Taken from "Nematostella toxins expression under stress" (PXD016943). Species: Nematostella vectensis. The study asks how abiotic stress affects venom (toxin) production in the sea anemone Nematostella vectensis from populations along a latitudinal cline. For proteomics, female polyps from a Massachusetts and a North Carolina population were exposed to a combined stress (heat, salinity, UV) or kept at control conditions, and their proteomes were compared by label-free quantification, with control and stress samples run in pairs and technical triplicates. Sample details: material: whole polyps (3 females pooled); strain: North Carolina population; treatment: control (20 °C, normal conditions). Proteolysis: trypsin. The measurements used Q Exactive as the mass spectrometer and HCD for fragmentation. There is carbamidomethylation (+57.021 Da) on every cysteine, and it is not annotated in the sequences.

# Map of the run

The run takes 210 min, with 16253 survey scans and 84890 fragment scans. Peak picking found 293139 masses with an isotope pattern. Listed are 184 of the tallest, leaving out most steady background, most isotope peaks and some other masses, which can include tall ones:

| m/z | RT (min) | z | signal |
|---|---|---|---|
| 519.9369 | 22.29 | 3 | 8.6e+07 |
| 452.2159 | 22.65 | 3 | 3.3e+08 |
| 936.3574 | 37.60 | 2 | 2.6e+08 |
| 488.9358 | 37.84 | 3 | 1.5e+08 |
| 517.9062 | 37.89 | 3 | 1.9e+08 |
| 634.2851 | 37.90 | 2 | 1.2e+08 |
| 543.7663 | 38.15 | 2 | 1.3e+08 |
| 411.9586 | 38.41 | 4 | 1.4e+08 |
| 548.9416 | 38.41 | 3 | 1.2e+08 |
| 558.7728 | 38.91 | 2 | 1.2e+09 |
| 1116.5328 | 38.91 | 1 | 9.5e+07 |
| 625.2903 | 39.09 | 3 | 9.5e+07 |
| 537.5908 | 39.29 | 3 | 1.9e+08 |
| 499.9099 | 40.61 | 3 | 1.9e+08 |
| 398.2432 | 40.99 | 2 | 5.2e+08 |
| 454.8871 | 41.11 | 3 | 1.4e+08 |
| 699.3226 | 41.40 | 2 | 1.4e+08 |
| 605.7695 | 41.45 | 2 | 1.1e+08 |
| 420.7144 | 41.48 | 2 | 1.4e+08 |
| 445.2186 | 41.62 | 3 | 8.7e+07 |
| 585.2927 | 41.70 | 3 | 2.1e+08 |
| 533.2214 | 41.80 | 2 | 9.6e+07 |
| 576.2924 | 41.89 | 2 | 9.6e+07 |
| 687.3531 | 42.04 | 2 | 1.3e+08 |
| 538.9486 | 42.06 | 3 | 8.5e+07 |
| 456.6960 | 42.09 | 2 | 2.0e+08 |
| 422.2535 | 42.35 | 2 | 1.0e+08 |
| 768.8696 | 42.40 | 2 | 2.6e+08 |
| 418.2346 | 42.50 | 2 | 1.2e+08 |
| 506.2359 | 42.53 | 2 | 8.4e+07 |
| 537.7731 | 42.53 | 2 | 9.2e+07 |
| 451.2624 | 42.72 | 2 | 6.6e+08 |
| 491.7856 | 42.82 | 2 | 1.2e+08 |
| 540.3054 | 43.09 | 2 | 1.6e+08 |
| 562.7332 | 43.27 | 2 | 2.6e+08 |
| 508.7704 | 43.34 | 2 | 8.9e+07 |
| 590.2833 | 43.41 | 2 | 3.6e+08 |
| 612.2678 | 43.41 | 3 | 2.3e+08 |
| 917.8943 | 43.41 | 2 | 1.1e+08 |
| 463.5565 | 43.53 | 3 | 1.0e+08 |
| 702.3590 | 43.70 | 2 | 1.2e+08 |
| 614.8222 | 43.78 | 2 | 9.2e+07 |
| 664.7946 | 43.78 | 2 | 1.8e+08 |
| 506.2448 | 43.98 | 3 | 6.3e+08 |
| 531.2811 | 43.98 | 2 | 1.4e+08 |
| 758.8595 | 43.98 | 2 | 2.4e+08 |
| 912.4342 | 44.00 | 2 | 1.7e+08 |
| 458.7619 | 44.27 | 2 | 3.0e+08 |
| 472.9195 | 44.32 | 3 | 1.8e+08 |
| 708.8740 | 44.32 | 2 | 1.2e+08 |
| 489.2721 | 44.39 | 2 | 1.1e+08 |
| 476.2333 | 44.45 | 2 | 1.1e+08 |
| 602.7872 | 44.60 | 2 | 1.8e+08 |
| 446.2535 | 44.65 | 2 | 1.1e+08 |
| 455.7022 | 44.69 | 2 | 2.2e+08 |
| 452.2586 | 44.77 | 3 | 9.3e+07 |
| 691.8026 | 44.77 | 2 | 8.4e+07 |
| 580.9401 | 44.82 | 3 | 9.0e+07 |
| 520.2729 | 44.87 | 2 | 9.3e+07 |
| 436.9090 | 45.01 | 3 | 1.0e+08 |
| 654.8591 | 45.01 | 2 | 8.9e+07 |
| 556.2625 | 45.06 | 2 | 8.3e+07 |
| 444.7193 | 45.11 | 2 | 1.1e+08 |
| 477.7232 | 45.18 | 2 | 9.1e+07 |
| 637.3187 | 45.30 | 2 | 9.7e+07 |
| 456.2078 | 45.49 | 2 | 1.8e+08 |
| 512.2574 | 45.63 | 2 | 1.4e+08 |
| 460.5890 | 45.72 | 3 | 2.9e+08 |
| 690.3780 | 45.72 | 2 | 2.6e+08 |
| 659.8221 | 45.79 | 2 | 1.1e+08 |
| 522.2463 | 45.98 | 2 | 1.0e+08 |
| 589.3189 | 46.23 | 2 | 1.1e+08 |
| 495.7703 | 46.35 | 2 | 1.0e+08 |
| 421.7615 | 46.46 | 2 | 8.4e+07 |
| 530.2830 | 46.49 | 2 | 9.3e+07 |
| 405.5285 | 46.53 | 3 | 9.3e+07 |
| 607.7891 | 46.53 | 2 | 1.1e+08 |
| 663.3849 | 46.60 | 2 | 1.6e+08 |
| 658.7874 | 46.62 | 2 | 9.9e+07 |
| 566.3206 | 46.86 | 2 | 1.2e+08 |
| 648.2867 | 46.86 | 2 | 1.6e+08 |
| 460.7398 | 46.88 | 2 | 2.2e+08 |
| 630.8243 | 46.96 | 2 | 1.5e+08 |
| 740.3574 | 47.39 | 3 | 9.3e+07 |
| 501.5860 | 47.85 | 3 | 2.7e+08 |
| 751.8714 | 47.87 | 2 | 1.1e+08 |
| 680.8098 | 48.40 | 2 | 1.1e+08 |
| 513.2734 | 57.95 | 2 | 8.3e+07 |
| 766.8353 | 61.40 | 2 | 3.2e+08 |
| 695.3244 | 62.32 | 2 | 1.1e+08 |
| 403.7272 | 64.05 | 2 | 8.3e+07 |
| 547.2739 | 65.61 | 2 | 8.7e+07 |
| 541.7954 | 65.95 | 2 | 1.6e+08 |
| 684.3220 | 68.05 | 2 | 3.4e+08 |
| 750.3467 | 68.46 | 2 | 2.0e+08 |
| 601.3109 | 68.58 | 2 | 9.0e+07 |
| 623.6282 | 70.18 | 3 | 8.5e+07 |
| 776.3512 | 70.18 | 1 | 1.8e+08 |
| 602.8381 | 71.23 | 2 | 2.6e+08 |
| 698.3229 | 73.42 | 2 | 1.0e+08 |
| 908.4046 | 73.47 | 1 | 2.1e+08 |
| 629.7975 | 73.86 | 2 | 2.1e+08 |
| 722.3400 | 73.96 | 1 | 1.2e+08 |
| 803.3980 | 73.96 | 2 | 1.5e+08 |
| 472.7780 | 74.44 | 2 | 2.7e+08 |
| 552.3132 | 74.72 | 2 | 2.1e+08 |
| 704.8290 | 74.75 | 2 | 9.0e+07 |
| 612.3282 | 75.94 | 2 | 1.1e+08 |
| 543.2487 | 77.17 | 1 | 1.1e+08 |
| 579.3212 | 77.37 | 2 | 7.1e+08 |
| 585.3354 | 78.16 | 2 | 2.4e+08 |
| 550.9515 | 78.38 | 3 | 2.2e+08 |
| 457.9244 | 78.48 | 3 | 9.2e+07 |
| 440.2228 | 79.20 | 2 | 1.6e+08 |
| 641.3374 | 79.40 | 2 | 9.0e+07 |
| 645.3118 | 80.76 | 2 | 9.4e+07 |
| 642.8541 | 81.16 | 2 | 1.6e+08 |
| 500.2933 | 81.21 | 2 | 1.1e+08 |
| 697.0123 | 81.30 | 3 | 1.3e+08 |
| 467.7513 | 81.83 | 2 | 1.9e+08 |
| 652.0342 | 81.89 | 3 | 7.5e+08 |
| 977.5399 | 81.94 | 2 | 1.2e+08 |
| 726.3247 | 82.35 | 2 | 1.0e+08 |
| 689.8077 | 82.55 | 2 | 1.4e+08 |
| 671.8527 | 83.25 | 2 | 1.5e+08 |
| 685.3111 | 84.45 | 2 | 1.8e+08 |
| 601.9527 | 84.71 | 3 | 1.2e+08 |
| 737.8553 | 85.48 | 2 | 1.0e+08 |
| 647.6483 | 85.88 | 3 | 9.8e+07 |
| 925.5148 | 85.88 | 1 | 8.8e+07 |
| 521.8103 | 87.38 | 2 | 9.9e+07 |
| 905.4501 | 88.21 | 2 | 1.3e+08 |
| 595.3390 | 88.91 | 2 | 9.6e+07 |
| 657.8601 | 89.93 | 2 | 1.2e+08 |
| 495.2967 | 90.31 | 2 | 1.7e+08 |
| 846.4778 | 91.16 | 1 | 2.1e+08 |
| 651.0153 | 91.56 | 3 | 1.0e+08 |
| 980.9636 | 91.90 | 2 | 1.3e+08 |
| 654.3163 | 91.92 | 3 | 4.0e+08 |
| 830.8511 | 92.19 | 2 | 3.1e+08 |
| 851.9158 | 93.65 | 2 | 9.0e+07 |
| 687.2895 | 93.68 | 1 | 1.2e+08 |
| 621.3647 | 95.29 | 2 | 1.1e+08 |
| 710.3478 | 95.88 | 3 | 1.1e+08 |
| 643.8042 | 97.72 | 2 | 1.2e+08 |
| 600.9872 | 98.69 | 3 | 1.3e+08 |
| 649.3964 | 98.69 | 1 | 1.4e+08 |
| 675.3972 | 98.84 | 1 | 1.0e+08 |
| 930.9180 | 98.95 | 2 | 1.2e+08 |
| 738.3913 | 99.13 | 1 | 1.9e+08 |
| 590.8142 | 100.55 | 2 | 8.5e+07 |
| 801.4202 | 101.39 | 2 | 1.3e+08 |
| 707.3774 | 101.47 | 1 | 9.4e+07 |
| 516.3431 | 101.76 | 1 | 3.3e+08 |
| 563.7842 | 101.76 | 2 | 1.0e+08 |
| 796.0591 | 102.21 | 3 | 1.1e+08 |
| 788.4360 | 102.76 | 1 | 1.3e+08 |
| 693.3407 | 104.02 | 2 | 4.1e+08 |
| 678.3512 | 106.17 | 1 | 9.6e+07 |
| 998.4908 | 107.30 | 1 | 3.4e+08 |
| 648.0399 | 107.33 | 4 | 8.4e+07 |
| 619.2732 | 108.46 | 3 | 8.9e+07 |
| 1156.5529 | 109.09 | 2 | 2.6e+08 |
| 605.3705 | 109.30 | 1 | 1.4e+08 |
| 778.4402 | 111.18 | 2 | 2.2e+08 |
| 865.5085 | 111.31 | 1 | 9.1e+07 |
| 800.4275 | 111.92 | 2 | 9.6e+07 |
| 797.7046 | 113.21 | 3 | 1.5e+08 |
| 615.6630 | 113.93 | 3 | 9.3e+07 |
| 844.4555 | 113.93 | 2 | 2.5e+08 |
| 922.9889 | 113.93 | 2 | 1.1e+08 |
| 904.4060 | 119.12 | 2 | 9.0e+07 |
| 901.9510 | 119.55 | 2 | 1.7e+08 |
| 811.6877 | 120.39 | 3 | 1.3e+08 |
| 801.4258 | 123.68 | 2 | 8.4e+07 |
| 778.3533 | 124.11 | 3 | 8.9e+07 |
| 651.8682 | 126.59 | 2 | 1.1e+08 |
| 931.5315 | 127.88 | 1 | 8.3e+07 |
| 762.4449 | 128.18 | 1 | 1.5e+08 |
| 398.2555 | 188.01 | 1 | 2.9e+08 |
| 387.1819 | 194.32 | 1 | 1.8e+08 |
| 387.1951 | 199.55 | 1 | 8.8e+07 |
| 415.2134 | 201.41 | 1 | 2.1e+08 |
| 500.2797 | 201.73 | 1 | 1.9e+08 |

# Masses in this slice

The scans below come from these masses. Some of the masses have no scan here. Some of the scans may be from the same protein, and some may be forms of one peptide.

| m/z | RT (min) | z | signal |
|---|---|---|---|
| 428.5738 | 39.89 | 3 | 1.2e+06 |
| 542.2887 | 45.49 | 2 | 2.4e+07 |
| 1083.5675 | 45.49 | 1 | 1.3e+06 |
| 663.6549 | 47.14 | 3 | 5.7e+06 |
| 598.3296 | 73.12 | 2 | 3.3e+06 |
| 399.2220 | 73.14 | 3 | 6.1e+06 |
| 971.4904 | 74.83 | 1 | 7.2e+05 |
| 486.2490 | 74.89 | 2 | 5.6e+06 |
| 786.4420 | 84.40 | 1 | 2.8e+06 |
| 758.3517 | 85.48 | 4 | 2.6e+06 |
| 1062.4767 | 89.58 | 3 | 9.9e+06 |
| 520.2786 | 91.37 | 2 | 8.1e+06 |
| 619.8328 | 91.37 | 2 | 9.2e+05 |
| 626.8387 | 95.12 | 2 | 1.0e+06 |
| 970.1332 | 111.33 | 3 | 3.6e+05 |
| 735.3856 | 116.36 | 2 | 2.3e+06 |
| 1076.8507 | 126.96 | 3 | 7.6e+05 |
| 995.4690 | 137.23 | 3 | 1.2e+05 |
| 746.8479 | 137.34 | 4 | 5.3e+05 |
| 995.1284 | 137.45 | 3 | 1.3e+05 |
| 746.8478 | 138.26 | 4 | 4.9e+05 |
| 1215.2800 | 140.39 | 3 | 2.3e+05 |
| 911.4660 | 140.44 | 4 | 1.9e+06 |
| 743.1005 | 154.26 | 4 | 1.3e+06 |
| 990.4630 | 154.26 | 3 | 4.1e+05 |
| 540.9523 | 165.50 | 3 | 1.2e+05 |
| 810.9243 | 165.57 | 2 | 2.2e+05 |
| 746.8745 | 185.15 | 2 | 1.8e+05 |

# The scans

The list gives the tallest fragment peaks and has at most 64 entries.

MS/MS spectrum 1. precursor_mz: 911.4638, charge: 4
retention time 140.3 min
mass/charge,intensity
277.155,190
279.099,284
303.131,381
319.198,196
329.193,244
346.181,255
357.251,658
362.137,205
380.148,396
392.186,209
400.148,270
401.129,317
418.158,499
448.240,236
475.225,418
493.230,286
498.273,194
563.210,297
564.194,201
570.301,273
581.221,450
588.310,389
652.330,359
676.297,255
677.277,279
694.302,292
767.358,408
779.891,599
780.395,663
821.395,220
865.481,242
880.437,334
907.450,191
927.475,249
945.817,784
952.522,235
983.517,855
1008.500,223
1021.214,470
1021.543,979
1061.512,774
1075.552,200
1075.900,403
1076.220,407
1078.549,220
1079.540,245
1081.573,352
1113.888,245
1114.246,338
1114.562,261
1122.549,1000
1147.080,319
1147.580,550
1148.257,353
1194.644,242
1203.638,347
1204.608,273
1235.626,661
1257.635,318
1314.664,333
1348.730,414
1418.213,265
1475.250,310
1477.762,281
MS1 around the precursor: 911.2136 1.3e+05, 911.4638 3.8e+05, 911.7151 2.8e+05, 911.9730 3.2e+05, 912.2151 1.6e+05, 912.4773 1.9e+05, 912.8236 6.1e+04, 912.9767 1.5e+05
Best candidate: SNTDYIIGADSVLHESEDLFQLIESHENKPLK via the M+1 peak (0.90)
Protein: PDZ GRASP-type domain-containing protein (NEMVEDRAFT_v1g80798, A7RGG6)
Marked peaks:
- y27^3 13C, 1021.54
- y26^3, 983.52
- y25^3, 945.82
- y3, 357.25
- y30^3, 1147.58
- b4, 418.16
- y27^3, 1021.21
- b5, 581.22
- int. TDY, 380.15
- b3, 303.13
- y9, 1081.57
- y20^2, 1203.64
- y19^2, 1147.08
- b4-NH3, 401.13
- b5-H2O, 563.21
- b6, 694.30
- int. TDYI, 493.23
- b6-NH3, 677.28
- b4-H2O, 400.15
- y25^2, 1418.21
- b6-H2O, 676.30
- y29^3, 1113.89
- y7, 865.48
- y10, 1194.64
- y8, 952.52
- y18^2, 1078.55
- int. TDY-H2O, 362.14
- b5-NH3, 564.19
- y28^3, 1075.55

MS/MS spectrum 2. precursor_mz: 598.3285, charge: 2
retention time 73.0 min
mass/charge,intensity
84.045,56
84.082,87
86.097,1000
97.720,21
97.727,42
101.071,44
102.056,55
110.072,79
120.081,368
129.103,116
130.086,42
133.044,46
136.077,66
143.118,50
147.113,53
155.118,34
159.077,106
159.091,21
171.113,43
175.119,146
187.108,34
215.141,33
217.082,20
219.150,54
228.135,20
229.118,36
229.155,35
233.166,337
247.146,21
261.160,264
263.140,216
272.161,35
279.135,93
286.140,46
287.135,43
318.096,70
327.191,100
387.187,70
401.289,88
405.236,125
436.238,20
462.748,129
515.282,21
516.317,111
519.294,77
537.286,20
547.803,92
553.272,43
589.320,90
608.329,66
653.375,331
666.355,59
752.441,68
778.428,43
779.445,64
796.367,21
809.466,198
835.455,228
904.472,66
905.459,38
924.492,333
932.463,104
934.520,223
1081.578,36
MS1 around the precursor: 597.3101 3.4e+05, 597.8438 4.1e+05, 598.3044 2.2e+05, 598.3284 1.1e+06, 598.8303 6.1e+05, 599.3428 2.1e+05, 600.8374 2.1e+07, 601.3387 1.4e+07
Best candidate: TGIDGVHDILR (0.99)
Protein: Calponin-homology (CH) domain-containing protein (NEMVEDRAFT_v1g203296, A7RWQ9)
Marked peaks:
- imm L/I, 86.10
- y8, 924.49
- y5, 653.38
- y7, 809.47
- y1, 175.12
- y8^2, 462.75
- y7^2, 405.24
- y4, 516.32
- b2, 159.08
- y5^2, 327.19
- y10^2, 547.80
- prec-H2O^2, 589.32
- y3, 401.29
- imm H, 110.07
- y9^2, 519.29
- b4, 387.19
- y6, 752.44
- int. GI-CO, 143.12
- int. GID, 286.14
- int. GI, 171.11
- int. ID, 229.12
- b3, 272.16
Probably co-isolated: IFVGGLATSTTK, 2+, precursor 597.85. Ions: y1 147.11, b2 261.16, y4 436.24, y5 537.29, y6 608.33, y8 778.43, y9 835.46, y10 934.52

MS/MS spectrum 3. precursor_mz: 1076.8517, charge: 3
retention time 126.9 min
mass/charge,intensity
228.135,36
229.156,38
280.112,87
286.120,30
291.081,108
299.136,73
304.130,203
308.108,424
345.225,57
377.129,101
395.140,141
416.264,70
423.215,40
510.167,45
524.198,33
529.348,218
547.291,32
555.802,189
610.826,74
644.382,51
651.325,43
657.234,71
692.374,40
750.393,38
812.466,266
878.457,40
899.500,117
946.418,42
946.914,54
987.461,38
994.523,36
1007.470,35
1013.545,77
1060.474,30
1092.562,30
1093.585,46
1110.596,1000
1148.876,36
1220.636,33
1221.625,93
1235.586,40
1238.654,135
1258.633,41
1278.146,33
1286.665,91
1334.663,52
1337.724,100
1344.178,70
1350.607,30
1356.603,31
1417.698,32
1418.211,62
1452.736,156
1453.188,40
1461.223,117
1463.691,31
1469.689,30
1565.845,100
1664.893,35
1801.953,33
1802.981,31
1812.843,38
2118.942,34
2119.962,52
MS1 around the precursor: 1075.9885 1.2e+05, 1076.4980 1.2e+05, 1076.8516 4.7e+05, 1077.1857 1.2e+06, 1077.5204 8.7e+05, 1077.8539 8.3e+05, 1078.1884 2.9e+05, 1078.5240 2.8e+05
Best candidate: FCSFDGANENVWHVLDVQPNSPADIAGLR (0.99)
Protein: PDZ GRASP-type domain-containing protein (NEMVEDRAFT_v1g80798, A7RGG6)
Marked peaks:
- y11, 1110.60
- b2, 308.11
- y8, 812.47
- y5, 529.35
- y11^2, 555.80
- y14, 1452.74
- b3, 395.14
- y12, 1238.65
- y9, 899.50
- y27^2, 1461.22
- b3-H2O, 377.13
- y13, 1337.72
- y15, 1565.85
- y12-NH3, 1221.63
- y24^2, 1286.67
- a2, 280.11
- y10, 1013.55
- y12-H2O^2, 610.83
- int. PNS, 299.14
- b5, 657.23
- y25^2, 1344.18
- y4, 416.26
- y26^2 13C, 1418.21
- y3, 345.23
- b16^2 13C, 946.91
- b18 13C, 2119.96
- y6, 644.38
- y11-NH3, 1093.59
- int. CSFD, 510.17
- b16^2, 946.42
- int. VWH, 423.22
- int. VQ, 228.14
- y18^2, 994.52
- y16, 1664.89
- b18, 2118.94
- y17, 1801.95
- b4-H2O, 524.20
- y12-H2O, 1220.64
- y24-NH3^2, 1278.15
- y26^2, 1417.70
- y11-NH3^2, 547.29
- b24^2, 1350.61
- y20-NH3^2, 1092.56

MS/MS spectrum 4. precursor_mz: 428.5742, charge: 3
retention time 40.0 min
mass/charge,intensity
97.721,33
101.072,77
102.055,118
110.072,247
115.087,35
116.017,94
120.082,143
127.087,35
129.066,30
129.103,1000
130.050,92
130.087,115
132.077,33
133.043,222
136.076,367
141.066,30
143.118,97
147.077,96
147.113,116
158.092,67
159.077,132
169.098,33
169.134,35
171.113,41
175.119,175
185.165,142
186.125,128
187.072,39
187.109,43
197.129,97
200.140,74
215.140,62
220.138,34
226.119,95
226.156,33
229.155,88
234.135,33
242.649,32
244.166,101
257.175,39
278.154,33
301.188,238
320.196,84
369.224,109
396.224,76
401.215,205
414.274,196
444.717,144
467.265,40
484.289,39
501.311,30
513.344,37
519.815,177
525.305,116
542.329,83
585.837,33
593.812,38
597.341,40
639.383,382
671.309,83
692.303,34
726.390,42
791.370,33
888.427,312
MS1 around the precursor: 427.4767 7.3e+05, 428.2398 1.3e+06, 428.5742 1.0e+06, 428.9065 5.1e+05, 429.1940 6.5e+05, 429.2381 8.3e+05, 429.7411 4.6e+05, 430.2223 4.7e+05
Best candidate: AKGLNCPQLGPK via the M+1 peak (0.99)
Protein: Calponin-homology (CH) domain-containing protein (NEMVEDRAFT_v1g203296, A7RWQ9)
Marked peaks:
- y1-H2O, 129.10
- y6, 639.38
- y3, 301.19
- imm C(cam), 133.04
- y4, 414.27
- y5-NH3, 525.31
- y1, 147.11
- y1-NH3, 130.09
- y2, 244.17
- y6^2, 320.20
- y5, 542.33
- imm Q, 101.07
- int. PQLG, 396.22
- b2, 200.14
- b5-NH3, 467.27
- b5, 484.29
- b5-NH3^2, 234.14
- y2-H2O, 226.16
- b5^2, 242.65

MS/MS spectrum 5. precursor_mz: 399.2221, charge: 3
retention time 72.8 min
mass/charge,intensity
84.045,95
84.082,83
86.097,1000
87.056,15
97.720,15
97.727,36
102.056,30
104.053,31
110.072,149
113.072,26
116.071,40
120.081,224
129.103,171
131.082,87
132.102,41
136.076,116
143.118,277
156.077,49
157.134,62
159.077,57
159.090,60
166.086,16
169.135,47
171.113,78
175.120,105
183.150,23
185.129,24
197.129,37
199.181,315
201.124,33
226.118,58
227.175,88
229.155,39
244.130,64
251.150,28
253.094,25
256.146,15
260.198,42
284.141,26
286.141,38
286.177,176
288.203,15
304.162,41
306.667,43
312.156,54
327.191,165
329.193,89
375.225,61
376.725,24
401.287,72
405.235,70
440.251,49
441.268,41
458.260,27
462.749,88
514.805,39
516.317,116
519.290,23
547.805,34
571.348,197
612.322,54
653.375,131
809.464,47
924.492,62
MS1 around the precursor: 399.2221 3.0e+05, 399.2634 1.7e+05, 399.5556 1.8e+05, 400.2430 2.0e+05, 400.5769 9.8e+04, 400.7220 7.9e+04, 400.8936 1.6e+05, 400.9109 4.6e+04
Same neutral mass as scan 2, at another charge and at about the same time. The peaks in common include that scan's y5, y5^2, y7, y7^2, y8, y8^2, y9^2 and y10^2.
Best candidate: TGIDGVHDILR (0.99)
Protein: Calponin-homology (CH) domain-containing protein (NEMVEDRAFT_v1g203296, A7RWQ9)
Marked peaks:
- imm L/I, 86.10
- int. IL-CO, 199.18
- int. GI-CO, 143.12
- y5^2, 327.19
- imm H, 110.07
- y5, 653.38
- y4, 516.32
- y1, 175.12
- y8^2, 462.75
- int. IL, 227.18
- a2, 131.08
- int. GI, 171.11
- y3, 401.29
- y7^2, 405.24
- y8, 924.49
- b2, 159.08
- y7, 809.46
- int. GID, 286.14
- y10^2, 547.81
- int. HD, 253.09
- y6^2, 376.73
- y9^2, 519.29
- y2, 288.20

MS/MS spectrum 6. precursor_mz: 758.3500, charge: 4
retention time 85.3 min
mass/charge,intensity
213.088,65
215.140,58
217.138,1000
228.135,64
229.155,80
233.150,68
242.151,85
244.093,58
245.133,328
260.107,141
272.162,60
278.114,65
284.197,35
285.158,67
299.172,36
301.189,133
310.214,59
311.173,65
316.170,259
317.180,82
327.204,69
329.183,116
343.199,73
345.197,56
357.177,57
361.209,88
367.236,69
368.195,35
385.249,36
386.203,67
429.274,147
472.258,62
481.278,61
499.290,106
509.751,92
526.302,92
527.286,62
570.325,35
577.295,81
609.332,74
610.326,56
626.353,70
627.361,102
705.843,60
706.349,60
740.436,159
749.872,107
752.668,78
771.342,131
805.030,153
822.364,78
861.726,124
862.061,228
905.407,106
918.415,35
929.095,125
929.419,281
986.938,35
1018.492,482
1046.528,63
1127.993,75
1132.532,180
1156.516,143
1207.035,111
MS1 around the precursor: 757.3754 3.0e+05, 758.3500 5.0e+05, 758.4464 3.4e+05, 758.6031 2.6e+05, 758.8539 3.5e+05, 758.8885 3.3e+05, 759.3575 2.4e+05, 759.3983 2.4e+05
Best candidate: none found

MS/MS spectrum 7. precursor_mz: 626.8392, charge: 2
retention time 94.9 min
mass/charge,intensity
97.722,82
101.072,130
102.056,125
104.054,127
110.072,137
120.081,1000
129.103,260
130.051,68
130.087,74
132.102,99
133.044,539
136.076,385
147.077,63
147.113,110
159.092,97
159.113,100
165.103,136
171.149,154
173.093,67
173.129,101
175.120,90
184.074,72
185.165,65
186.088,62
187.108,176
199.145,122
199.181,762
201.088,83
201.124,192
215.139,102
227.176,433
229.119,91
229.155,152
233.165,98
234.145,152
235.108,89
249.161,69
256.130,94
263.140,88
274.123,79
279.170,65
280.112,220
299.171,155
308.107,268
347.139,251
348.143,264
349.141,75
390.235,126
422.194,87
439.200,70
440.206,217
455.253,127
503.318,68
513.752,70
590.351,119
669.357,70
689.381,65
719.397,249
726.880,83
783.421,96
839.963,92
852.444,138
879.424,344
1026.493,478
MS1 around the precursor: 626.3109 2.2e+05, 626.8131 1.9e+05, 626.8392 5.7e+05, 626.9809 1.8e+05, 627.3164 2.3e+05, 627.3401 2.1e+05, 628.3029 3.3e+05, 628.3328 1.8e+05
Best candidate: LLFCESLGVSK (0.99)
Protein: Calponin-homology (CH) domain-containing protein (NEMVEDRAFT_v1g203296, A7RWQ9)
Marked peaks:
- imm F, 120.08
- a2, 199.18
- imm C(cam), 133.04
- y9, 1026.49
- b2, 227.18
- y8, 879.42
- y1-H2O, 129.10
- y7, 719.40
- y2, 234.15
- y4, 390.24
- imm E, 102.06
- y6, 590.35
- y1, 147.11
- y1-NH3, 130.09
- y9^2, 513.75
- y5, 503.32

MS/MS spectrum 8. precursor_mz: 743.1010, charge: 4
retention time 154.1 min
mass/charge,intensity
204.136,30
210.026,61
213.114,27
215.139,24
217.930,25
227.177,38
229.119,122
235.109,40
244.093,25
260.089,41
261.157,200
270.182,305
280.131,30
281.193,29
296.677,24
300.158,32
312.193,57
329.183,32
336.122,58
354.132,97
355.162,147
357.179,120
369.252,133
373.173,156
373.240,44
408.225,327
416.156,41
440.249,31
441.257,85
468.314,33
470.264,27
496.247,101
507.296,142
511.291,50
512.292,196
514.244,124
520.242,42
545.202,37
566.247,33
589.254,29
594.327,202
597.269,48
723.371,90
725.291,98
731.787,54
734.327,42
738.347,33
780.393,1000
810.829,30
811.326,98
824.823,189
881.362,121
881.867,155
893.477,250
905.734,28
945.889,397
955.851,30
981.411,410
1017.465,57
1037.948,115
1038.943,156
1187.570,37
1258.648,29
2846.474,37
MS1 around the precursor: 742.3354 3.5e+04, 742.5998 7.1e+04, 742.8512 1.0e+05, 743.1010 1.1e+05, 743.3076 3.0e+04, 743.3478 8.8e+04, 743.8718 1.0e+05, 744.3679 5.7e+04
Best candidate: YDHEQEEEMRDWIEALLGESVFGGK via the M+2 peak (0.99)
Protein: Calponin-homology (CH) domain-containing protein (NEMVEDRAFT_v1g203296, A7RWQ9)
Marked peaks:
- y8, 780.39
- b15^2, 981.41
- b14^2, 945.89
- y4, 408.23
- y9, 893.48
- y6, 594.33
- y3, 261.16
- b12^2, 824.82
- int. GESV, 373.17
- b13^2 13C, 881.87
- y5, 507.30
- b13^2, 881.36
- b16^2, 1037.95
- y7, 723.37
- b11^2, 731.79
- b3, 416.16
- int. LL, 227.18
- b4, 545.20
- int. LGE, 300.16
- y2, 204.14
- int. MRDW, 589.25

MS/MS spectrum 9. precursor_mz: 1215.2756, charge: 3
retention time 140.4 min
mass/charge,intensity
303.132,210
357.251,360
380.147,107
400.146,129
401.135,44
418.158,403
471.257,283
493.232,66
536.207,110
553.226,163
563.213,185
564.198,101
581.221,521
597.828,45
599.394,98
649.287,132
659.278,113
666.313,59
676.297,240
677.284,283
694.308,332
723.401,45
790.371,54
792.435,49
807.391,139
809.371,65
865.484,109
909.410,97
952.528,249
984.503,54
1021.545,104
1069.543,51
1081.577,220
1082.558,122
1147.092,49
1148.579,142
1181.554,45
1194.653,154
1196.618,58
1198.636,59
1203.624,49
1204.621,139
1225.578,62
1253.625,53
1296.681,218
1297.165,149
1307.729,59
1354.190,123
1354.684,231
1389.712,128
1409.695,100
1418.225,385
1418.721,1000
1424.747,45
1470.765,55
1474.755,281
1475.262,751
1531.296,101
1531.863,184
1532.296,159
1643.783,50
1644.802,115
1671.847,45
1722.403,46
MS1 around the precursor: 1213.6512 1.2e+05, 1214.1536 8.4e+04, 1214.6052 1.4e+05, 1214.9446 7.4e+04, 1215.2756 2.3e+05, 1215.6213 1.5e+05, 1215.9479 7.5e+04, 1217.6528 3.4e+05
Best candidate: SNTDYIIGADSVLHESEDLFQLIESHENKPLK via the M+2 peak (0.98)
Protein: PDZ GRASP-type domain-containing protein (NEMVEDRAFT_v1g80798, A7RGG6)
Marked peaks:
- y25^2 13C, 1418.72
- y26^2 13C, 1475.26
- b5, 581.22
- b4, 418.16
- y25^2, 1418.23
- y3, 357.25
- b6, 694.31
- b6-NH3, 677.28
- y26^2, 1474.76
- y8, 952.53
- b6-H2O, 676.30
- y23^2 13C, 1354.68
- y9, 1081.58
- y22^2, 1296.68
- b3, 303.13
- b5-H2O, 563.21
- a5, 553.23
- y10, 1194.65
- b7, 807.39
- b4-H2O, 400.15
- y24^2, 1389.71
- y23^2, 1354.19
- y7, 865.48
- int. TDY, 380.15
- b5-NH3, 564.20
- y27^2, 1531.30
- y25-NH3^2, 1409.70
- y5, 599.39
- int. TDYI, 493.23
- a6, 666.31
- y11, 1307.73
- b7-NH3, 790.37
- y18-H2O^2, 1069.54
- y20^2, 1203.62
- y19^2, 1147.09
- y10^2, 597.83
- b4-NH3, 401.14

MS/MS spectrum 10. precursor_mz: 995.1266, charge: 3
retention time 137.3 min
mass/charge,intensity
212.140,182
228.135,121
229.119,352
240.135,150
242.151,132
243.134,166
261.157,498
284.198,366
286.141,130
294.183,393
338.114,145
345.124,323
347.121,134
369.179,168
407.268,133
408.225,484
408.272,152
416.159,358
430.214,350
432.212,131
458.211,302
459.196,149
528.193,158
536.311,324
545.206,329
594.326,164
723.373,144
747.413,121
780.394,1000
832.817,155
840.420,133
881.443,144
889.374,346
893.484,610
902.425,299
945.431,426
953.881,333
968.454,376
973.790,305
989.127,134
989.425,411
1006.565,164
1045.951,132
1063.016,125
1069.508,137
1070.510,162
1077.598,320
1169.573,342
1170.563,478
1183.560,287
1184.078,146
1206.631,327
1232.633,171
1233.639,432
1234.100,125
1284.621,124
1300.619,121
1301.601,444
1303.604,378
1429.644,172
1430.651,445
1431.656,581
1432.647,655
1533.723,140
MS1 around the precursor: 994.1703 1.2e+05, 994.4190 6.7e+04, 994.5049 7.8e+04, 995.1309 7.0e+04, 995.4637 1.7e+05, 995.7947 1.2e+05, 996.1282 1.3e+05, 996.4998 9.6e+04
Best candidate: YDHEQEEEM[Oxidation]RDWIEALLGESVFGGK (0.95)
Protein: Calponin-homology (CH) domain-containing protein (NEMVEDRAFT_v1g203296, A7RWQ9)
Marked peaks:
- y8, 780.39
- y9, 893.48
- y3, 261.16
- y4, 408.23
- prec-NH3^3, 989.43
- int. LLG, 284.20
- b3, 416.16
- b13^2, 889.37
- b14^2, 953.88
- b4, 545.21
- y12, 1206.63
- y11, 1077.60
- prec-CH4SO^3, 973.79
- y23^3, 902.43
- y6, 594.33
- y10, 1006.57
- b12^2, 832.82
- y7, 723.37
- prec-H2O^3, 989.13
- b16^2, 1045.95
- y22^2, 1284.62

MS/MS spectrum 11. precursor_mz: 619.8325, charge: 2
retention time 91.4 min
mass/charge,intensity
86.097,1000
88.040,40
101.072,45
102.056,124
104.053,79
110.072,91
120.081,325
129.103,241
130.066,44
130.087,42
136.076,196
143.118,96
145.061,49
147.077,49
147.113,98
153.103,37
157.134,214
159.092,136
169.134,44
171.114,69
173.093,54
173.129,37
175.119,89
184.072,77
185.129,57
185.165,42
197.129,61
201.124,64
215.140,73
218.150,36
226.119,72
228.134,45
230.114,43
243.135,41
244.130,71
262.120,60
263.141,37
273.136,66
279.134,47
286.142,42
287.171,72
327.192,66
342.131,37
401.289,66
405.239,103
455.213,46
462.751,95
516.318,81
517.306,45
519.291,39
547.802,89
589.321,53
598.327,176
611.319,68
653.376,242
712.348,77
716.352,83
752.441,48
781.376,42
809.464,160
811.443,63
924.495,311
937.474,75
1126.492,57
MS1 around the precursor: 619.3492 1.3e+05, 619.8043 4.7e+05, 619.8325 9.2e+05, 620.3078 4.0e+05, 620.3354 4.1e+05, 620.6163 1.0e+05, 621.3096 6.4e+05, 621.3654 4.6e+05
Against scan 5, this peptide measures about 43.01 Da heavier. Shared peaks include scan 5's y5, y5^2, y7, y7^2, y8, y8^2, y9^2 and y10^2.
Best candidate: [Carbamyl]-TGIDGVHDILR (0.85)
Protein: Calponin-homology (CH) domain-containing protein (NEMVEDRAFT_v1g203296, A7RWQ9)
Marked peaks:
- imm L/I, 86.10
- y8, 924.50
- y5, 653.38
- y7, 809.46
- y7^2, 405.24
- int. GI-CO, 143.12
- y8^2, 462.75
- imm H, 110.07
- y10^2, 547.80
- y1, 175.12
- y4, 516.32
- b2-H2O, 184.07
- a3, 287.17
- int. GI, 171.11
- prec-NH3^2, 611.32
- y3, 401.29
- y5^2, 327.19
- b1, 145.06
- y6, 752.44
- int. GID, 286.14
- imm D, 88.04
- y9^2, 519.29

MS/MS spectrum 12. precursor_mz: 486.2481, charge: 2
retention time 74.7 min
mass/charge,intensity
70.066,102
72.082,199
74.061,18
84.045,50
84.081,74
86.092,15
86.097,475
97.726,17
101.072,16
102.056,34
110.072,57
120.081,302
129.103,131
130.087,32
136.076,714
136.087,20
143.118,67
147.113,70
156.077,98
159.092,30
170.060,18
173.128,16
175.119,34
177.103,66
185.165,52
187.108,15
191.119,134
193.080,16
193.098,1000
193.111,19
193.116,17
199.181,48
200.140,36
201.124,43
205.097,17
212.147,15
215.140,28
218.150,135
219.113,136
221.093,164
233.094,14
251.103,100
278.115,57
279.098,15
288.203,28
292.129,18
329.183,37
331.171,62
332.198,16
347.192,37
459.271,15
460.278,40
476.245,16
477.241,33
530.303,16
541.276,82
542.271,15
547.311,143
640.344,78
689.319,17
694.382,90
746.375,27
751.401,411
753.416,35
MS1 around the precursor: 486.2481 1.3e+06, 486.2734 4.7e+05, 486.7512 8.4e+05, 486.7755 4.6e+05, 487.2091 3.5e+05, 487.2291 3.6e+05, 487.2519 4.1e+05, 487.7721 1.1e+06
Best candidate: GYGFSLEAK (0.99)
Protein: Calponin-homology (CH) domain-containing protein (NEMVEDRAFT_v1g203296, A7RWQ9)
Marked peaks:
- a2, 193.10
- imm Y, 136.08
- imm L/I, 86.10
- y7, 751.40
- imm F, 120.08
- b2, 221.09
- y5, 547.31
- y2, 218.15
- y1-H2O, 129.10
- y6, 694.38
- imm K-NH3, 84.08
- y1, 147.11
- int. GF-CO, 177.10
- b3, 278.12
- imm E-H2O, 84.05
- y2-NH3, 201.12
- y4, 460.28
- y3, 347.19
- y3-H2O, 329.18
- y2-H2O, 200.14
- imm E, 102.06
- prec-H2O^2, 477.24
- y1-NH3, 130.09
- int. GFS, 292.13
- int. GF, 205.10

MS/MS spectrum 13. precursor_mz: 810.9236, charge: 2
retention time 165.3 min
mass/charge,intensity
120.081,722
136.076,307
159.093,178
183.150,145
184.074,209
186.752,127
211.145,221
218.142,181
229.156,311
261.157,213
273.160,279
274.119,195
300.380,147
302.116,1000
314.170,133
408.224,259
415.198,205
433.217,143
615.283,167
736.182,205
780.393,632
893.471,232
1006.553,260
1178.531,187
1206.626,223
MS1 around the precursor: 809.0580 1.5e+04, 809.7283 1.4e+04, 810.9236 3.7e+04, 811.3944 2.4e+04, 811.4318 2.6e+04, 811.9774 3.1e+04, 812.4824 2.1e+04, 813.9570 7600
Against scan 10, the neutral mass is about 1362.53 Da lighter. Shared peaks include scan 10's y3, y4, y8, y9, y10 and y12.
Best candidate: DWIEALLGESVFGGK (0.99)
Protein: Calponin-homology (CH) domain-containing protein (NEMVEDRAFT_v1g203296, A7RWQ9)
Marked peaks:
- b2, 302.12
- imm F, 120.08
- y8, 780.39
- y10, 1006.55
- y4, 408.22
- y9, 893.47
- y12, 1206.63
- y3, 261.16
- b3, 415.20
- a2, 274.12
- imm W, 159.09
- b5, 615.28
- int. IEA, 314.17

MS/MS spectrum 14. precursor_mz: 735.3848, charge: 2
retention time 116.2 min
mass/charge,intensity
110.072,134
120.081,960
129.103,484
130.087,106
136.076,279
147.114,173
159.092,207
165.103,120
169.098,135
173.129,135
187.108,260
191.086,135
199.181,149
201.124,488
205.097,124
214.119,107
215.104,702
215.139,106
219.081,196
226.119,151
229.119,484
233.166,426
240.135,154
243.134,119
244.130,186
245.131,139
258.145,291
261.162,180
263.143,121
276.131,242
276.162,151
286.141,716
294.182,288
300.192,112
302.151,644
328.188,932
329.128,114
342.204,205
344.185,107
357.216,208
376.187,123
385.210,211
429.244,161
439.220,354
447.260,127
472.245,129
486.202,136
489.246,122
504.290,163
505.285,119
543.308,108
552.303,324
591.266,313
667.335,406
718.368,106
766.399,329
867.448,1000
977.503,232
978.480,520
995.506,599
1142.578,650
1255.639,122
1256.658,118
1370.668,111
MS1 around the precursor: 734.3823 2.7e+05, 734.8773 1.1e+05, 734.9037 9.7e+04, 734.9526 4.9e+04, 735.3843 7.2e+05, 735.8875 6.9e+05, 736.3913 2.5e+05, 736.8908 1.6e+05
Best candidate: VDLFQTVDLYEK (0.99)
Protein: Calponin-homology (CH) domain-containing protein (NEMVEDRAFT_v1g203296, A7RWQ9)
Marked peaks:
- y7, 867.45
- imm F, 120.08
- b3, 328.19
- b2, 215.10
- y9, 1142.58
- y8, 995.51
- y8-NH3, 978.48
- int. TV, 201.12
- int. DL, 229.12
- y1-H2O, 129.10
- int. LF-CO, 233.17
- y5, 667.34
- y3, 439.22
- y6, 766.40
- y4, 552.30
- y2-H2O, 258.15
- imm Y, 136.08
- a2, 187.11
- y8-H2O, 977.50
- int. LF, 261.16
- y1, 147.11
- int. TV-CO, 173.13
- int. DLF, 376.19
- y8-H2O^2, 489.25
- a3, 300.19
- y1-NH3, 130.09

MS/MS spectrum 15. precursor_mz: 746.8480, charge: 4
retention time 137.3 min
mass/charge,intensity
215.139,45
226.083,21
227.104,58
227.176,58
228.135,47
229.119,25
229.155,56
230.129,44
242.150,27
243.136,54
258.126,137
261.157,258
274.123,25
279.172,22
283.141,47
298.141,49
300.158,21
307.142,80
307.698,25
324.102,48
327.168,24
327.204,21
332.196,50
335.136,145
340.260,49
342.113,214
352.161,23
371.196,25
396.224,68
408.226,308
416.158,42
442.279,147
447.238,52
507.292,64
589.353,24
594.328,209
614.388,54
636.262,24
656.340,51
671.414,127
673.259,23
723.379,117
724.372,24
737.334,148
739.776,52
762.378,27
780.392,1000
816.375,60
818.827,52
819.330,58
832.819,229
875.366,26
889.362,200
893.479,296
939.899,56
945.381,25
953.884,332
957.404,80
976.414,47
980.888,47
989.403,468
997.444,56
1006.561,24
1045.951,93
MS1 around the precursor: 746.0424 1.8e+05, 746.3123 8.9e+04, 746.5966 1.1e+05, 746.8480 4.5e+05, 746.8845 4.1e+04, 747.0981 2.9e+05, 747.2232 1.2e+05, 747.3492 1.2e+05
Best candidate: YDHEQEEEM[Oxidation]RDWIEALLGESVFGGK via the M+1 peak (0.99)
Protein: Calponin-homology (CH) domain-containing protein (NEMVEDRAFT_v1g203296, A7RWQ9)
Marked peaks:
- y8, 780.39
- b15^2, 989.40
- b14^2, 953.88
- y4, 408.23
- y9, 893.48
- y3, 261.16
- b12^2, 832.82
- y6, 594.33
- b13^2, 889.36
- y7, 723.38
- b16^2, 1045.95
- y5, 507.29
- int. LL, 227.18
- int. IE, 243.14
- y9^2, 447.24
- b11^2, 739.78
- b15-NH3^2, 980.89
- int. IE-CO, 215.14
- b3, 416.16
- y8-H2O, 762.38
- b14-NH3^2, 945.38
- y10, 1006.56
- b14^3, 636.26
- b5, 673.26
- int. LGE, 300.16

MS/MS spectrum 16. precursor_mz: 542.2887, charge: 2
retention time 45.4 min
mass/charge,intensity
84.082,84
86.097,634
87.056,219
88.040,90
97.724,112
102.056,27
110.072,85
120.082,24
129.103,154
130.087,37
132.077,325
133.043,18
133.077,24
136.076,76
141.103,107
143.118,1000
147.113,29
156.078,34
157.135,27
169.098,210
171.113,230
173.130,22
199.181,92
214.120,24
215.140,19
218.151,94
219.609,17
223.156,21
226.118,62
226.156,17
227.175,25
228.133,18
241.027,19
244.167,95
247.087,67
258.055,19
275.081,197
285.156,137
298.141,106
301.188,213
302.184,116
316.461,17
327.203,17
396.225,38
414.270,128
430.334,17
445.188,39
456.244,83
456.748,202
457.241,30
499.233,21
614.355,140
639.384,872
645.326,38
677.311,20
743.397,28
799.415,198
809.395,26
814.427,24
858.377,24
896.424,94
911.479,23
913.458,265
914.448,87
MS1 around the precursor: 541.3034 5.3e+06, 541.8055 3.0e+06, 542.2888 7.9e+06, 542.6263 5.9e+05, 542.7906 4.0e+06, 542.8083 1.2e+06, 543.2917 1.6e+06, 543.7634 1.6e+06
Best candidate: GLNCPQLGPK (0.99)
Protein: Calponin-homology (CH) domain-containing protein (NEMVEDRAFT_v1g203296, A7RWQ9)
Marked peaks:
- a2, 143.12
- y6, 639.38
- imm L/I, 86.10
- y8, 913.46
- b2, 171.11
- imm N, 87.06
- y3, 301.19
- y7, 799.42
- int. NC, 275.08
- y1-H2O, 129.10
- b3, 285.16
- y4, 414.27
- y2, 244.17
- y8-NH3, 896.42
- imm K-NH3, 84.08
- int. NC-CO, 247.09
- int. PQ, 226.12
- b4, 445.19
- int. PQLG, 396.23
- y1-NH3, 130.09
- y1, 147.11
- int. CPQL, 499.23
- int. LN, 228.13
- imm C(cam), 133.04
- y2-H2O, 226.16

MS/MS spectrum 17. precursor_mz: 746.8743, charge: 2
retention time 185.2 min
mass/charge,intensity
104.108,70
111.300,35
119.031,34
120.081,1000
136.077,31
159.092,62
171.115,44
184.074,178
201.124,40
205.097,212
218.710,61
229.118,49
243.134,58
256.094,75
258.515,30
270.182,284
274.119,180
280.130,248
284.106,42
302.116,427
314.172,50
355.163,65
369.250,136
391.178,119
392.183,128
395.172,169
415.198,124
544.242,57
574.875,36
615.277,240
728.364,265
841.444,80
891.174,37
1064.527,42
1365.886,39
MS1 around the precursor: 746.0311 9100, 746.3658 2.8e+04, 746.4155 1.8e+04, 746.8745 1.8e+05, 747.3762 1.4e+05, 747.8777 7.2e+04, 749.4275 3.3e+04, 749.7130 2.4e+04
Compared with scan 13, the neutral mass is about 128.10 Da lighter. Recurring here: that scan's b2, b3 and b5. Moved by the same mass: that scan's y4 to 280.13 (y3 here).
Best candidate: DWIEALLGESVFGG (0.99)
Protein: Calponin-homology (CH) domain-containing protein (NEMVEDRAFT_v1g203296, A7RWQ9)
Marked peaks:
- imm F, 120.08
- b2, 302.12
- b6, 728.36
- y3, 280.13
- b5, 615.28
- int. FG, 205.10
- a2, 274.12
- b3, 415.20
- b7, 841.44
- imm W, 159.09
- int. IE, 243.13
- b4, 544.24
- int. IEA, 314.17
- int. LG, 171.12
- b2-H2O, 284.11

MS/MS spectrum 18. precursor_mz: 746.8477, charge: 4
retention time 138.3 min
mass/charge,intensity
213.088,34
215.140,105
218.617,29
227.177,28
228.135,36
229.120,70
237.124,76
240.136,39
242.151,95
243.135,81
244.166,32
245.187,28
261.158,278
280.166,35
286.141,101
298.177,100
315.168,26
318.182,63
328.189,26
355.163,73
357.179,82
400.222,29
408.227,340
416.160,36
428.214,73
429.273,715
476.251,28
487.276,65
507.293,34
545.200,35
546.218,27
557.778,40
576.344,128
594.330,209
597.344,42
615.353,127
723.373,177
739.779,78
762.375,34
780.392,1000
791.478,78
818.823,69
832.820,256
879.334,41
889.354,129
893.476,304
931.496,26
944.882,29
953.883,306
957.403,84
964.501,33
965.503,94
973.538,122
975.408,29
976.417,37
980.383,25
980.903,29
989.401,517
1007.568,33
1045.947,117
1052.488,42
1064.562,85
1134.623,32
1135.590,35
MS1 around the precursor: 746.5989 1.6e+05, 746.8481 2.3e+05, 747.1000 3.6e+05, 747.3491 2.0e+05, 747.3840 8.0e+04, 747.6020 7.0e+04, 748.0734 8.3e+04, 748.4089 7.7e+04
Best candidate: YDHEQEEEM[Oxidation]RDWIEALLGESVFGGK via the M+1 peak (0.99)
Protein: Calponin-homology (CH) domain-containing protein (NEMVEDRAFT_v1g203296, A7RWQ9)
Marked peaks:
- y8, 780.39
- b15^2, 989.40
- y4, 408.23
- b14^2, 953.88
- y9, 893.48
- y3, 261.16
- b12^2, 832.82
- y6, 594.33
- y7, 723.37
- b13^2, 889.35
- b16^2, 1045.95
- int. IE-CO, 215.14
- int. IE, 243.14
- b11^2, 739.78
- b3, 416.16
- b4, 545.20
- y5, 507.29
- y8-H2O, 762.38
- b15-NH3^2, 980.90
- b14-H2O^2, 944.88
- int. LL, 227.18

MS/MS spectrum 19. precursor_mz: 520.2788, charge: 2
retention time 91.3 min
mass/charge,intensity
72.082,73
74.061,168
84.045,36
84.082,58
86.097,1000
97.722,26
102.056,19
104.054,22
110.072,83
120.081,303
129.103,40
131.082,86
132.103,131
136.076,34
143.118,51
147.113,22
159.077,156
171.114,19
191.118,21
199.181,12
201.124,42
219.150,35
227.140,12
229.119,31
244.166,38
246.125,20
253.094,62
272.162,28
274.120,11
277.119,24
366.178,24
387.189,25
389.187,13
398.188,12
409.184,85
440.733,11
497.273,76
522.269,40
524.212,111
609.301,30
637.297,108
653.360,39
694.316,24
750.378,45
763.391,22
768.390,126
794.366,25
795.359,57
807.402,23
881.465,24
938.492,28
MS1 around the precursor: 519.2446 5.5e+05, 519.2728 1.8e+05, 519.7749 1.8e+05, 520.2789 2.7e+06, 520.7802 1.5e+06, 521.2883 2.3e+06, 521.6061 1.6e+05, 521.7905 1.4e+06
Compared with scan 2, this peptide measures about 156.10 Da lighter. The peaks in common include that scan's b2, b3 and b4. Moved by the same mass: scan 2's y5 to 497.27 (y4 here), y7 to 653.36 (y6 here), y8 to 768.39 (y7 here).
Best candidate: TGIDGVHDIL (0.99)
Protein: Calponin-homology (CH) domain-containing protein (NEMVEDRAFT_v1g203296, A7RWQ9)
Marked peaks:
- imm L/I, 86.10
- a1, 74.06
- b2, 159.08
- y1, 132.10
- y7, 768.39
- a2, 131.08
- int. DGVH, 409.18
- imm H, 110.07
- y4, 497.27
- imm V, 72.08
- int. HD, 253.09
- b8, 795.36
- int. GI-CO, 143.12
- y7-H2O, 750.38
- int. ID-CO, 201.12
- y6, 653.36
- a3, 244.17
- int. ID, 229.12
- y9, 938.49
- b3, 272.16
- b4, 387.19
- int. HDI, 366.18
- y8, 881.47
- int. GI, 171.11
- b8-H2O^2, 389.19
- b8^2, 398.19

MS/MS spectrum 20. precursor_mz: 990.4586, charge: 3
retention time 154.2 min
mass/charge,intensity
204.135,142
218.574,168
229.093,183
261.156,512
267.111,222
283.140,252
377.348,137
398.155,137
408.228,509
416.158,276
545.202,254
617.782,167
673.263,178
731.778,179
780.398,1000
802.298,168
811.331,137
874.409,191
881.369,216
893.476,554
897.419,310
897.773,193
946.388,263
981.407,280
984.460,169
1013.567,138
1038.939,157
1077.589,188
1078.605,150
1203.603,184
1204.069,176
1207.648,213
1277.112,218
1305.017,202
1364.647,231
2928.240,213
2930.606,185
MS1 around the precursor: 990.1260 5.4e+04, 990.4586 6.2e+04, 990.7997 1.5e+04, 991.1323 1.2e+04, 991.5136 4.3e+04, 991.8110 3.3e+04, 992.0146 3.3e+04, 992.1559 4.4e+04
Best candidate: YDHEQEEEMRDWIEALLGESVFGGK via the M+2 peak (0.99)
Protein: Calponin-homology (CH) domain-containing protein (NEMVEDRAFT_v1g203296, A7RWQ9)
Marked peaks:
- y8, 780.40
- y9, 893.48
- y3, 261.16
- y4, 408.23
- b15^2, 981.41
- b3, 416.16
- b4, 545.20
- int. HE, 267.11
- b13^2, 881.37
- y11, 1077.59
- b11^2, 731.78
- b5, 673.26
- b6, 802.30
- y2, 204.14

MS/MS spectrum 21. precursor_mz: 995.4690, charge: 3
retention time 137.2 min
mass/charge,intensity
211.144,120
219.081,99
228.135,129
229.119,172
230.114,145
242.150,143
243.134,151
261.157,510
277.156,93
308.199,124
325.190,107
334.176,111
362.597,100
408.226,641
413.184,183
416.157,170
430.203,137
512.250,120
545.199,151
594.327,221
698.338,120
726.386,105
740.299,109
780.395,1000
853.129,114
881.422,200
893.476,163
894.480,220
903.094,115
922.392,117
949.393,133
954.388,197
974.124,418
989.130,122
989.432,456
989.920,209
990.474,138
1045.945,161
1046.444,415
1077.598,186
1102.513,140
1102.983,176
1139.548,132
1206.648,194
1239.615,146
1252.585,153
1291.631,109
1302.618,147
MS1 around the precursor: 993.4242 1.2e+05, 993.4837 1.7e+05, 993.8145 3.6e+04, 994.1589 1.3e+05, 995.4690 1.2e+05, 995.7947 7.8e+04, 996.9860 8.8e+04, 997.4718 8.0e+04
Best candidate: YDHEQEEEM[Oxidation]RDWIEALLGESVFGGK via the M+1 peak (0.70) or YDHEQ[Deamidated]EEEM[Oxidation]RDWIEALLGESVFGGK (0.15)
The extra dalton could be deamidation or an isotope peak.
Protein: Calponin-homology (CH) domain-containing protein (NEMVEDRAFT_v1g203296, A7RWQ9)
Marked peaks (top candidate):
- y8, 780.40
- y4, 408.23
- y3, 261.16
- b16^2 13C, 1046.44
- y6, 594.33
- y9 13C, 894.48
- y12, 1206.65
- y11, 1077.60
- b3, 416.16
- y9, 893.48
- b16^2, 1045.95
- int. IE, 243.13
- b4, 545.20
- int. SVF, 334.18

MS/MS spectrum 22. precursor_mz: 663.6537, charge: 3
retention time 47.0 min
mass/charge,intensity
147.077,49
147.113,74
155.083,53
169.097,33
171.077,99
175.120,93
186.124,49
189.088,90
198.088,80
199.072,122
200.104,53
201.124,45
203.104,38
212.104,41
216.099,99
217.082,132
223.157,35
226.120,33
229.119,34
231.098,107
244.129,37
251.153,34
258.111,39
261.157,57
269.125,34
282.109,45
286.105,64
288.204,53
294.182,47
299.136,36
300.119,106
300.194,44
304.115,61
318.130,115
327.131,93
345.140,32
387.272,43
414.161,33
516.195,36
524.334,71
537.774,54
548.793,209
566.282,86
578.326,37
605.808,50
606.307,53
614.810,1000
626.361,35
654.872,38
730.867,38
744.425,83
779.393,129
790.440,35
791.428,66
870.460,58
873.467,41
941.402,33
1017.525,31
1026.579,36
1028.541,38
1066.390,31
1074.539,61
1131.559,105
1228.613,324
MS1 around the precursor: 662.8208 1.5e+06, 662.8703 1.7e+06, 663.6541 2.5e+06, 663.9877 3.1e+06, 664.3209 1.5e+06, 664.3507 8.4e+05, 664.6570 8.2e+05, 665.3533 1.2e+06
Best candidate: GASESTEVPGGGSEGYHVLR (0.99)
Protein: PDZ GRASP-type domain-containing protein (NEMVEDRAFT_v1g80798, A7RGG6)
Marked peaks:
- y12^2, 614.81
- y12, 1228.61
- int. SE, 217.08
- y15^2, 779.39
- int. SE-H2O, 199.07
- int. EST, 318.13
- int. TE, 231.10
- int. EST-H2O, 300.12
- y11, 1131.56
- b3, 216.10
- int. ST-H2O, 171.08
- b4-H2O, 327.13
- y1, 175.12
- int. ST, 189.09
- y11^2, 566.28
- y6, 744.43
- b3-H2O, 198.09
- y4, 524.33
- int. SES-H2O, 286.11
- int. SES, 304.12
- y10, 1074.54
- y10^2, 537.77
- y12-H2O^2 13C, 606.31
- y2, 288.20
- int. PG, 155.08
- y12-H2O^2, 605.81
- int. EV-CO, 201.12
- y3, 387.27
- y7, 873.47
- int. PGG, 212.10
- int. TE-CO, 203.10
- int. EV, 229.12
- int. PGGG, 269.13
- b5-H2O, 414.16
- b4, 345.14
- y9, 1017.53

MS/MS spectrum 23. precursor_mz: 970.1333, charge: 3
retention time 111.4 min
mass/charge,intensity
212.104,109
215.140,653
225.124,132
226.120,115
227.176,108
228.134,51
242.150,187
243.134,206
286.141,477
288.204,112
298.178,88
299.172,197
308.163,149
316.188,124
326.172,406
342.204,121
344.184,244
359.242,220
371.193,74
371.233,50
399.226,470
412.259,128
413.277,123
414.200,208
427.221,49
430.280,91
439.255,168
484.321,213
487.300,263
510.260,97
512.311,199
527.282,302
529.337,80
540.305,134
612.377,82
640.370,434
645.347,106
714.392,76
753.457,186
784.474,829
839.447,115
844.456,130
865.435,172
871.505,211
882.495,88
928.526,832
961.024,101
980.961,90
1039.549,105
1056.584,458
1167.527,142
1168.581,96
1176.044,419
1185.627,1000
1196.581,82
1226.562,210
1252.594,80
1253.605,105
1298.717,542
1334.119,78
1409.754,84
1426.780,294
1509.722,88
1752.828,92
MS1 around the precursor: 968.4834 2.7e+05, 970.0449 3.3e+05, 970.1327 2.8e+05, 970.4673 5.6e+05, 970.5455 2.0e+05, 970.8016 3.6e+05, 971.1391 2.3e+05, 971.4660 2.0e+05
Best candidate: EITITPNSNWGGEGSLGCGIGYGYLHR (0.90)
Protein: PDZ GRASP-type domain-containing protein (NEMVEDRAFT_v1g80798, A7RGG6)
Marked peaks:
- a2, 215.14
- y22^2, 1176.04
- b3-H2O, 326.17
- b3, 344.18
- y23^2, 1226.56
- b2, 243.13
- y7, 865.44
- b4-H2O, 439.26
- y22-NH3^2, 1167.53
- b5-H2O, 540.31
- b2-H2O, 225.12
- a3, 316.19
- y5, 645.35
- y11 13C, 1253.61
- y17, 1752.83
- y14, 1509.72
- b11-NH3, 1196.58
- y11, 1252.59
- int. GIG, 228.13
Probably co-isolated: LIDGLQIEQGSPSLGAALR, 2+, precursor 969.54. Ions: b2 227.18, y2 288.20, b3 342.20, y3 359.24, b4 399.23, y4 430.28, y5 487.30, b5 512.31, b6 640.37, b7 753.46, y8 784.47, y9 871.51, b8 882.50, y10 928.53, y11 1056.58, y12 1185.63, y13 1298.72

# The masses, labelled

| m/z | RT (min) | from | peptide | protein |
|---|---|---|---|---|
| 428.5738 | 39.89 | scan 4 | AKGLNCPQLGPK via the M+1 peak | Calponin-homology (CH) domain-containing protein (A7RWQ9) |
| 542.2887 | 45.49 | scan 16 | GLNCPQLGPK | Calponin-homology (CH) domain-containing protein (A7RWQ9) |
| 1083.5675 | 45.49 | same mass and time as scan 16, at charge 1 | GLNCPQLGPK | Calponin-homology (CH) domain-containing protein (A7RWQ9) |
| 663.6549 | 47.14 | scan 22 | GASESTEVPGGGSEGYHVLR | PDZ GRASP-type domain-containing protein (A7RGG6) |
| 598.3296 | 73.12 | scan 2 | TGIDGVHDILR | Calponin-homology (CH) domain-containing protein (A7RWQ9) |
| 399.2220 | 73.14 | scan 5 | TGIDGVHDILR | Calponin-homology (CH) domain-containing protein (A7RWQ9) |
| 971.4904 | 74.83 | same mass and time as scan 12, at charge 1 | GYGFSLEAK | Calponin-homology (CH) domain-containing protein (A7RWQ9) |
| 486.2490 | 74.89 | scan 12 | GYGFSLEAK | Calponin-homology (CH) domain-containing protein (A7RWQ9) |
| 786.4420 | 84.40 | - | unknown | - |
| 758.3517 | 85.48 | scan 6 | unknown | - |
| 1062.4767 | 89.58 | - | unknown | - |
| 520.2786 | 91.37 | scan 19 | TGIDGVHDIL | Calponin-homology (CH) domain-containing protein (A7RWQ9) |
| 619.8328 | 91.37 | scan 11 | [Carbamyl]-TGIDGVHDILR | Calponin-homology (CH) domain-containing protein (A7RWQ9) |
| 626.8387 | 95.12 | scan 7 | LLFCESLGVSK | Calponin-homology (CH) domain-containing protein (A7RWQ9) |
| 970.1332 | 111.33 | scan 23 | EITITPNSNWGGEGSLGCGIGYGYLHR | PDZ GRASP-type domain-containing protein (A7RGG6) |
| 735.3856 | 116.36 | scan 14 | VDLFQTVDLYEK | Calponin-homology (CH) domain-containing protein (A7RWQ9) |
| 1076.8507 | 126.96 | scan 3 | FCSFDGANENVWHVLDVQPNSPADIAGLR | PDZ GRASP-type domain-containing protein (A7RGG6) |
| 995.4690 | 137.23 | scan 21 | YDHEQEEEM[Oxidation]RDWIEALLGESVFGGK via the M+1 peak (uncertain) | Calponin-homology (CH) domain-containing protein (A7RWQ9) |
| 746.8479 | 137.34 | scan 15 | YDHEQEEEM[Oxidation]RDWIEALLGESVFGGK via the M+1 peak | Calponin-homology (CH) domain-containing protein (A7RWQ9) |
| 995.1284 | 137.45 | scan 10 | YDHEQEEEM[Oxidation]RDWIEALLGESVFGGK | Calponin-homology (CH) domain-containing protein (A7RWQ9) |
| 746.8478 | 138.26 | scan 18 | YDHEQEEEM[Oxidation]RDWIEALLGESVFGGK via the M+1 peak | Calponin-homology (CH) domain-containing protein (A7RWQ9) |
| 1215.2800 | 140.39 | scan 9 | SNTDYIIGADSVLHESEDLFQLIESHENKPLK via the M+2 peak | PDZ GRASP-type domain-containing protein (A7RGG6) |
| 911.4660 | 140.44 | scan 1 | SNTDYIIGADSVLHESEDLFQLIESHENKPLK via the M+1 peak | PDZ GRASP-type domain-containing protein (A7RGG6) |
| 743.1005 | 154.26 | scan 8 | YDHEQEEEMRDWIEALLGESVFGGK via the M+2 peak | Calponin-homology (CH) domain-containing protein (A7RWQ9) |
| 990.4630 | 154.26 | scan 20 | YDHEQEEEMRDWIEALLGESVFGGK via the M+2 peak | Calponin-homology (CH) domain-containing protein (A7RWQ9) |
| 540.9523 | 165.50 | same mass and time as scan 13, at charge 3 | DWIEALLGESVFGGK | Calponin-homology (CH) domain-containing protein (A7RWQ9) |
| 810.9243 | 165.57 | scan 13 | DWIEALLGESVFGGK | Calponin-homology (CH) domain-containing protein (A7RWQ9) |
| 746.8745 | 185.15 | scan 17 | DWIEALLGESVFGG | Calponin-homology (CH) domain-containing protein (A7RWQ9) |

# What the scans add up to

- Scans 1, 3, 9, 22 and 23: 4 peptides of PDZ GRASP-type domain-containing protein (NEMVEDRAFT_v1g80798, A7RGG6). These scans cover residues 2-21, 102-162 and 175-201 of its 205 residues.
- Scans 2, 4, 5, 7, 8, 10, 11, 12, 13, 14, 15, 16, 17, 18, 19, 20 and 21: 10 peptides of Calponin-homology (CH) domain-containing protein (NEMVEDRAFT_v1g203296, A7RWQ9). These scans cover residues 7-15, 22-57, 92-114 and 133-144 of its 167 residues.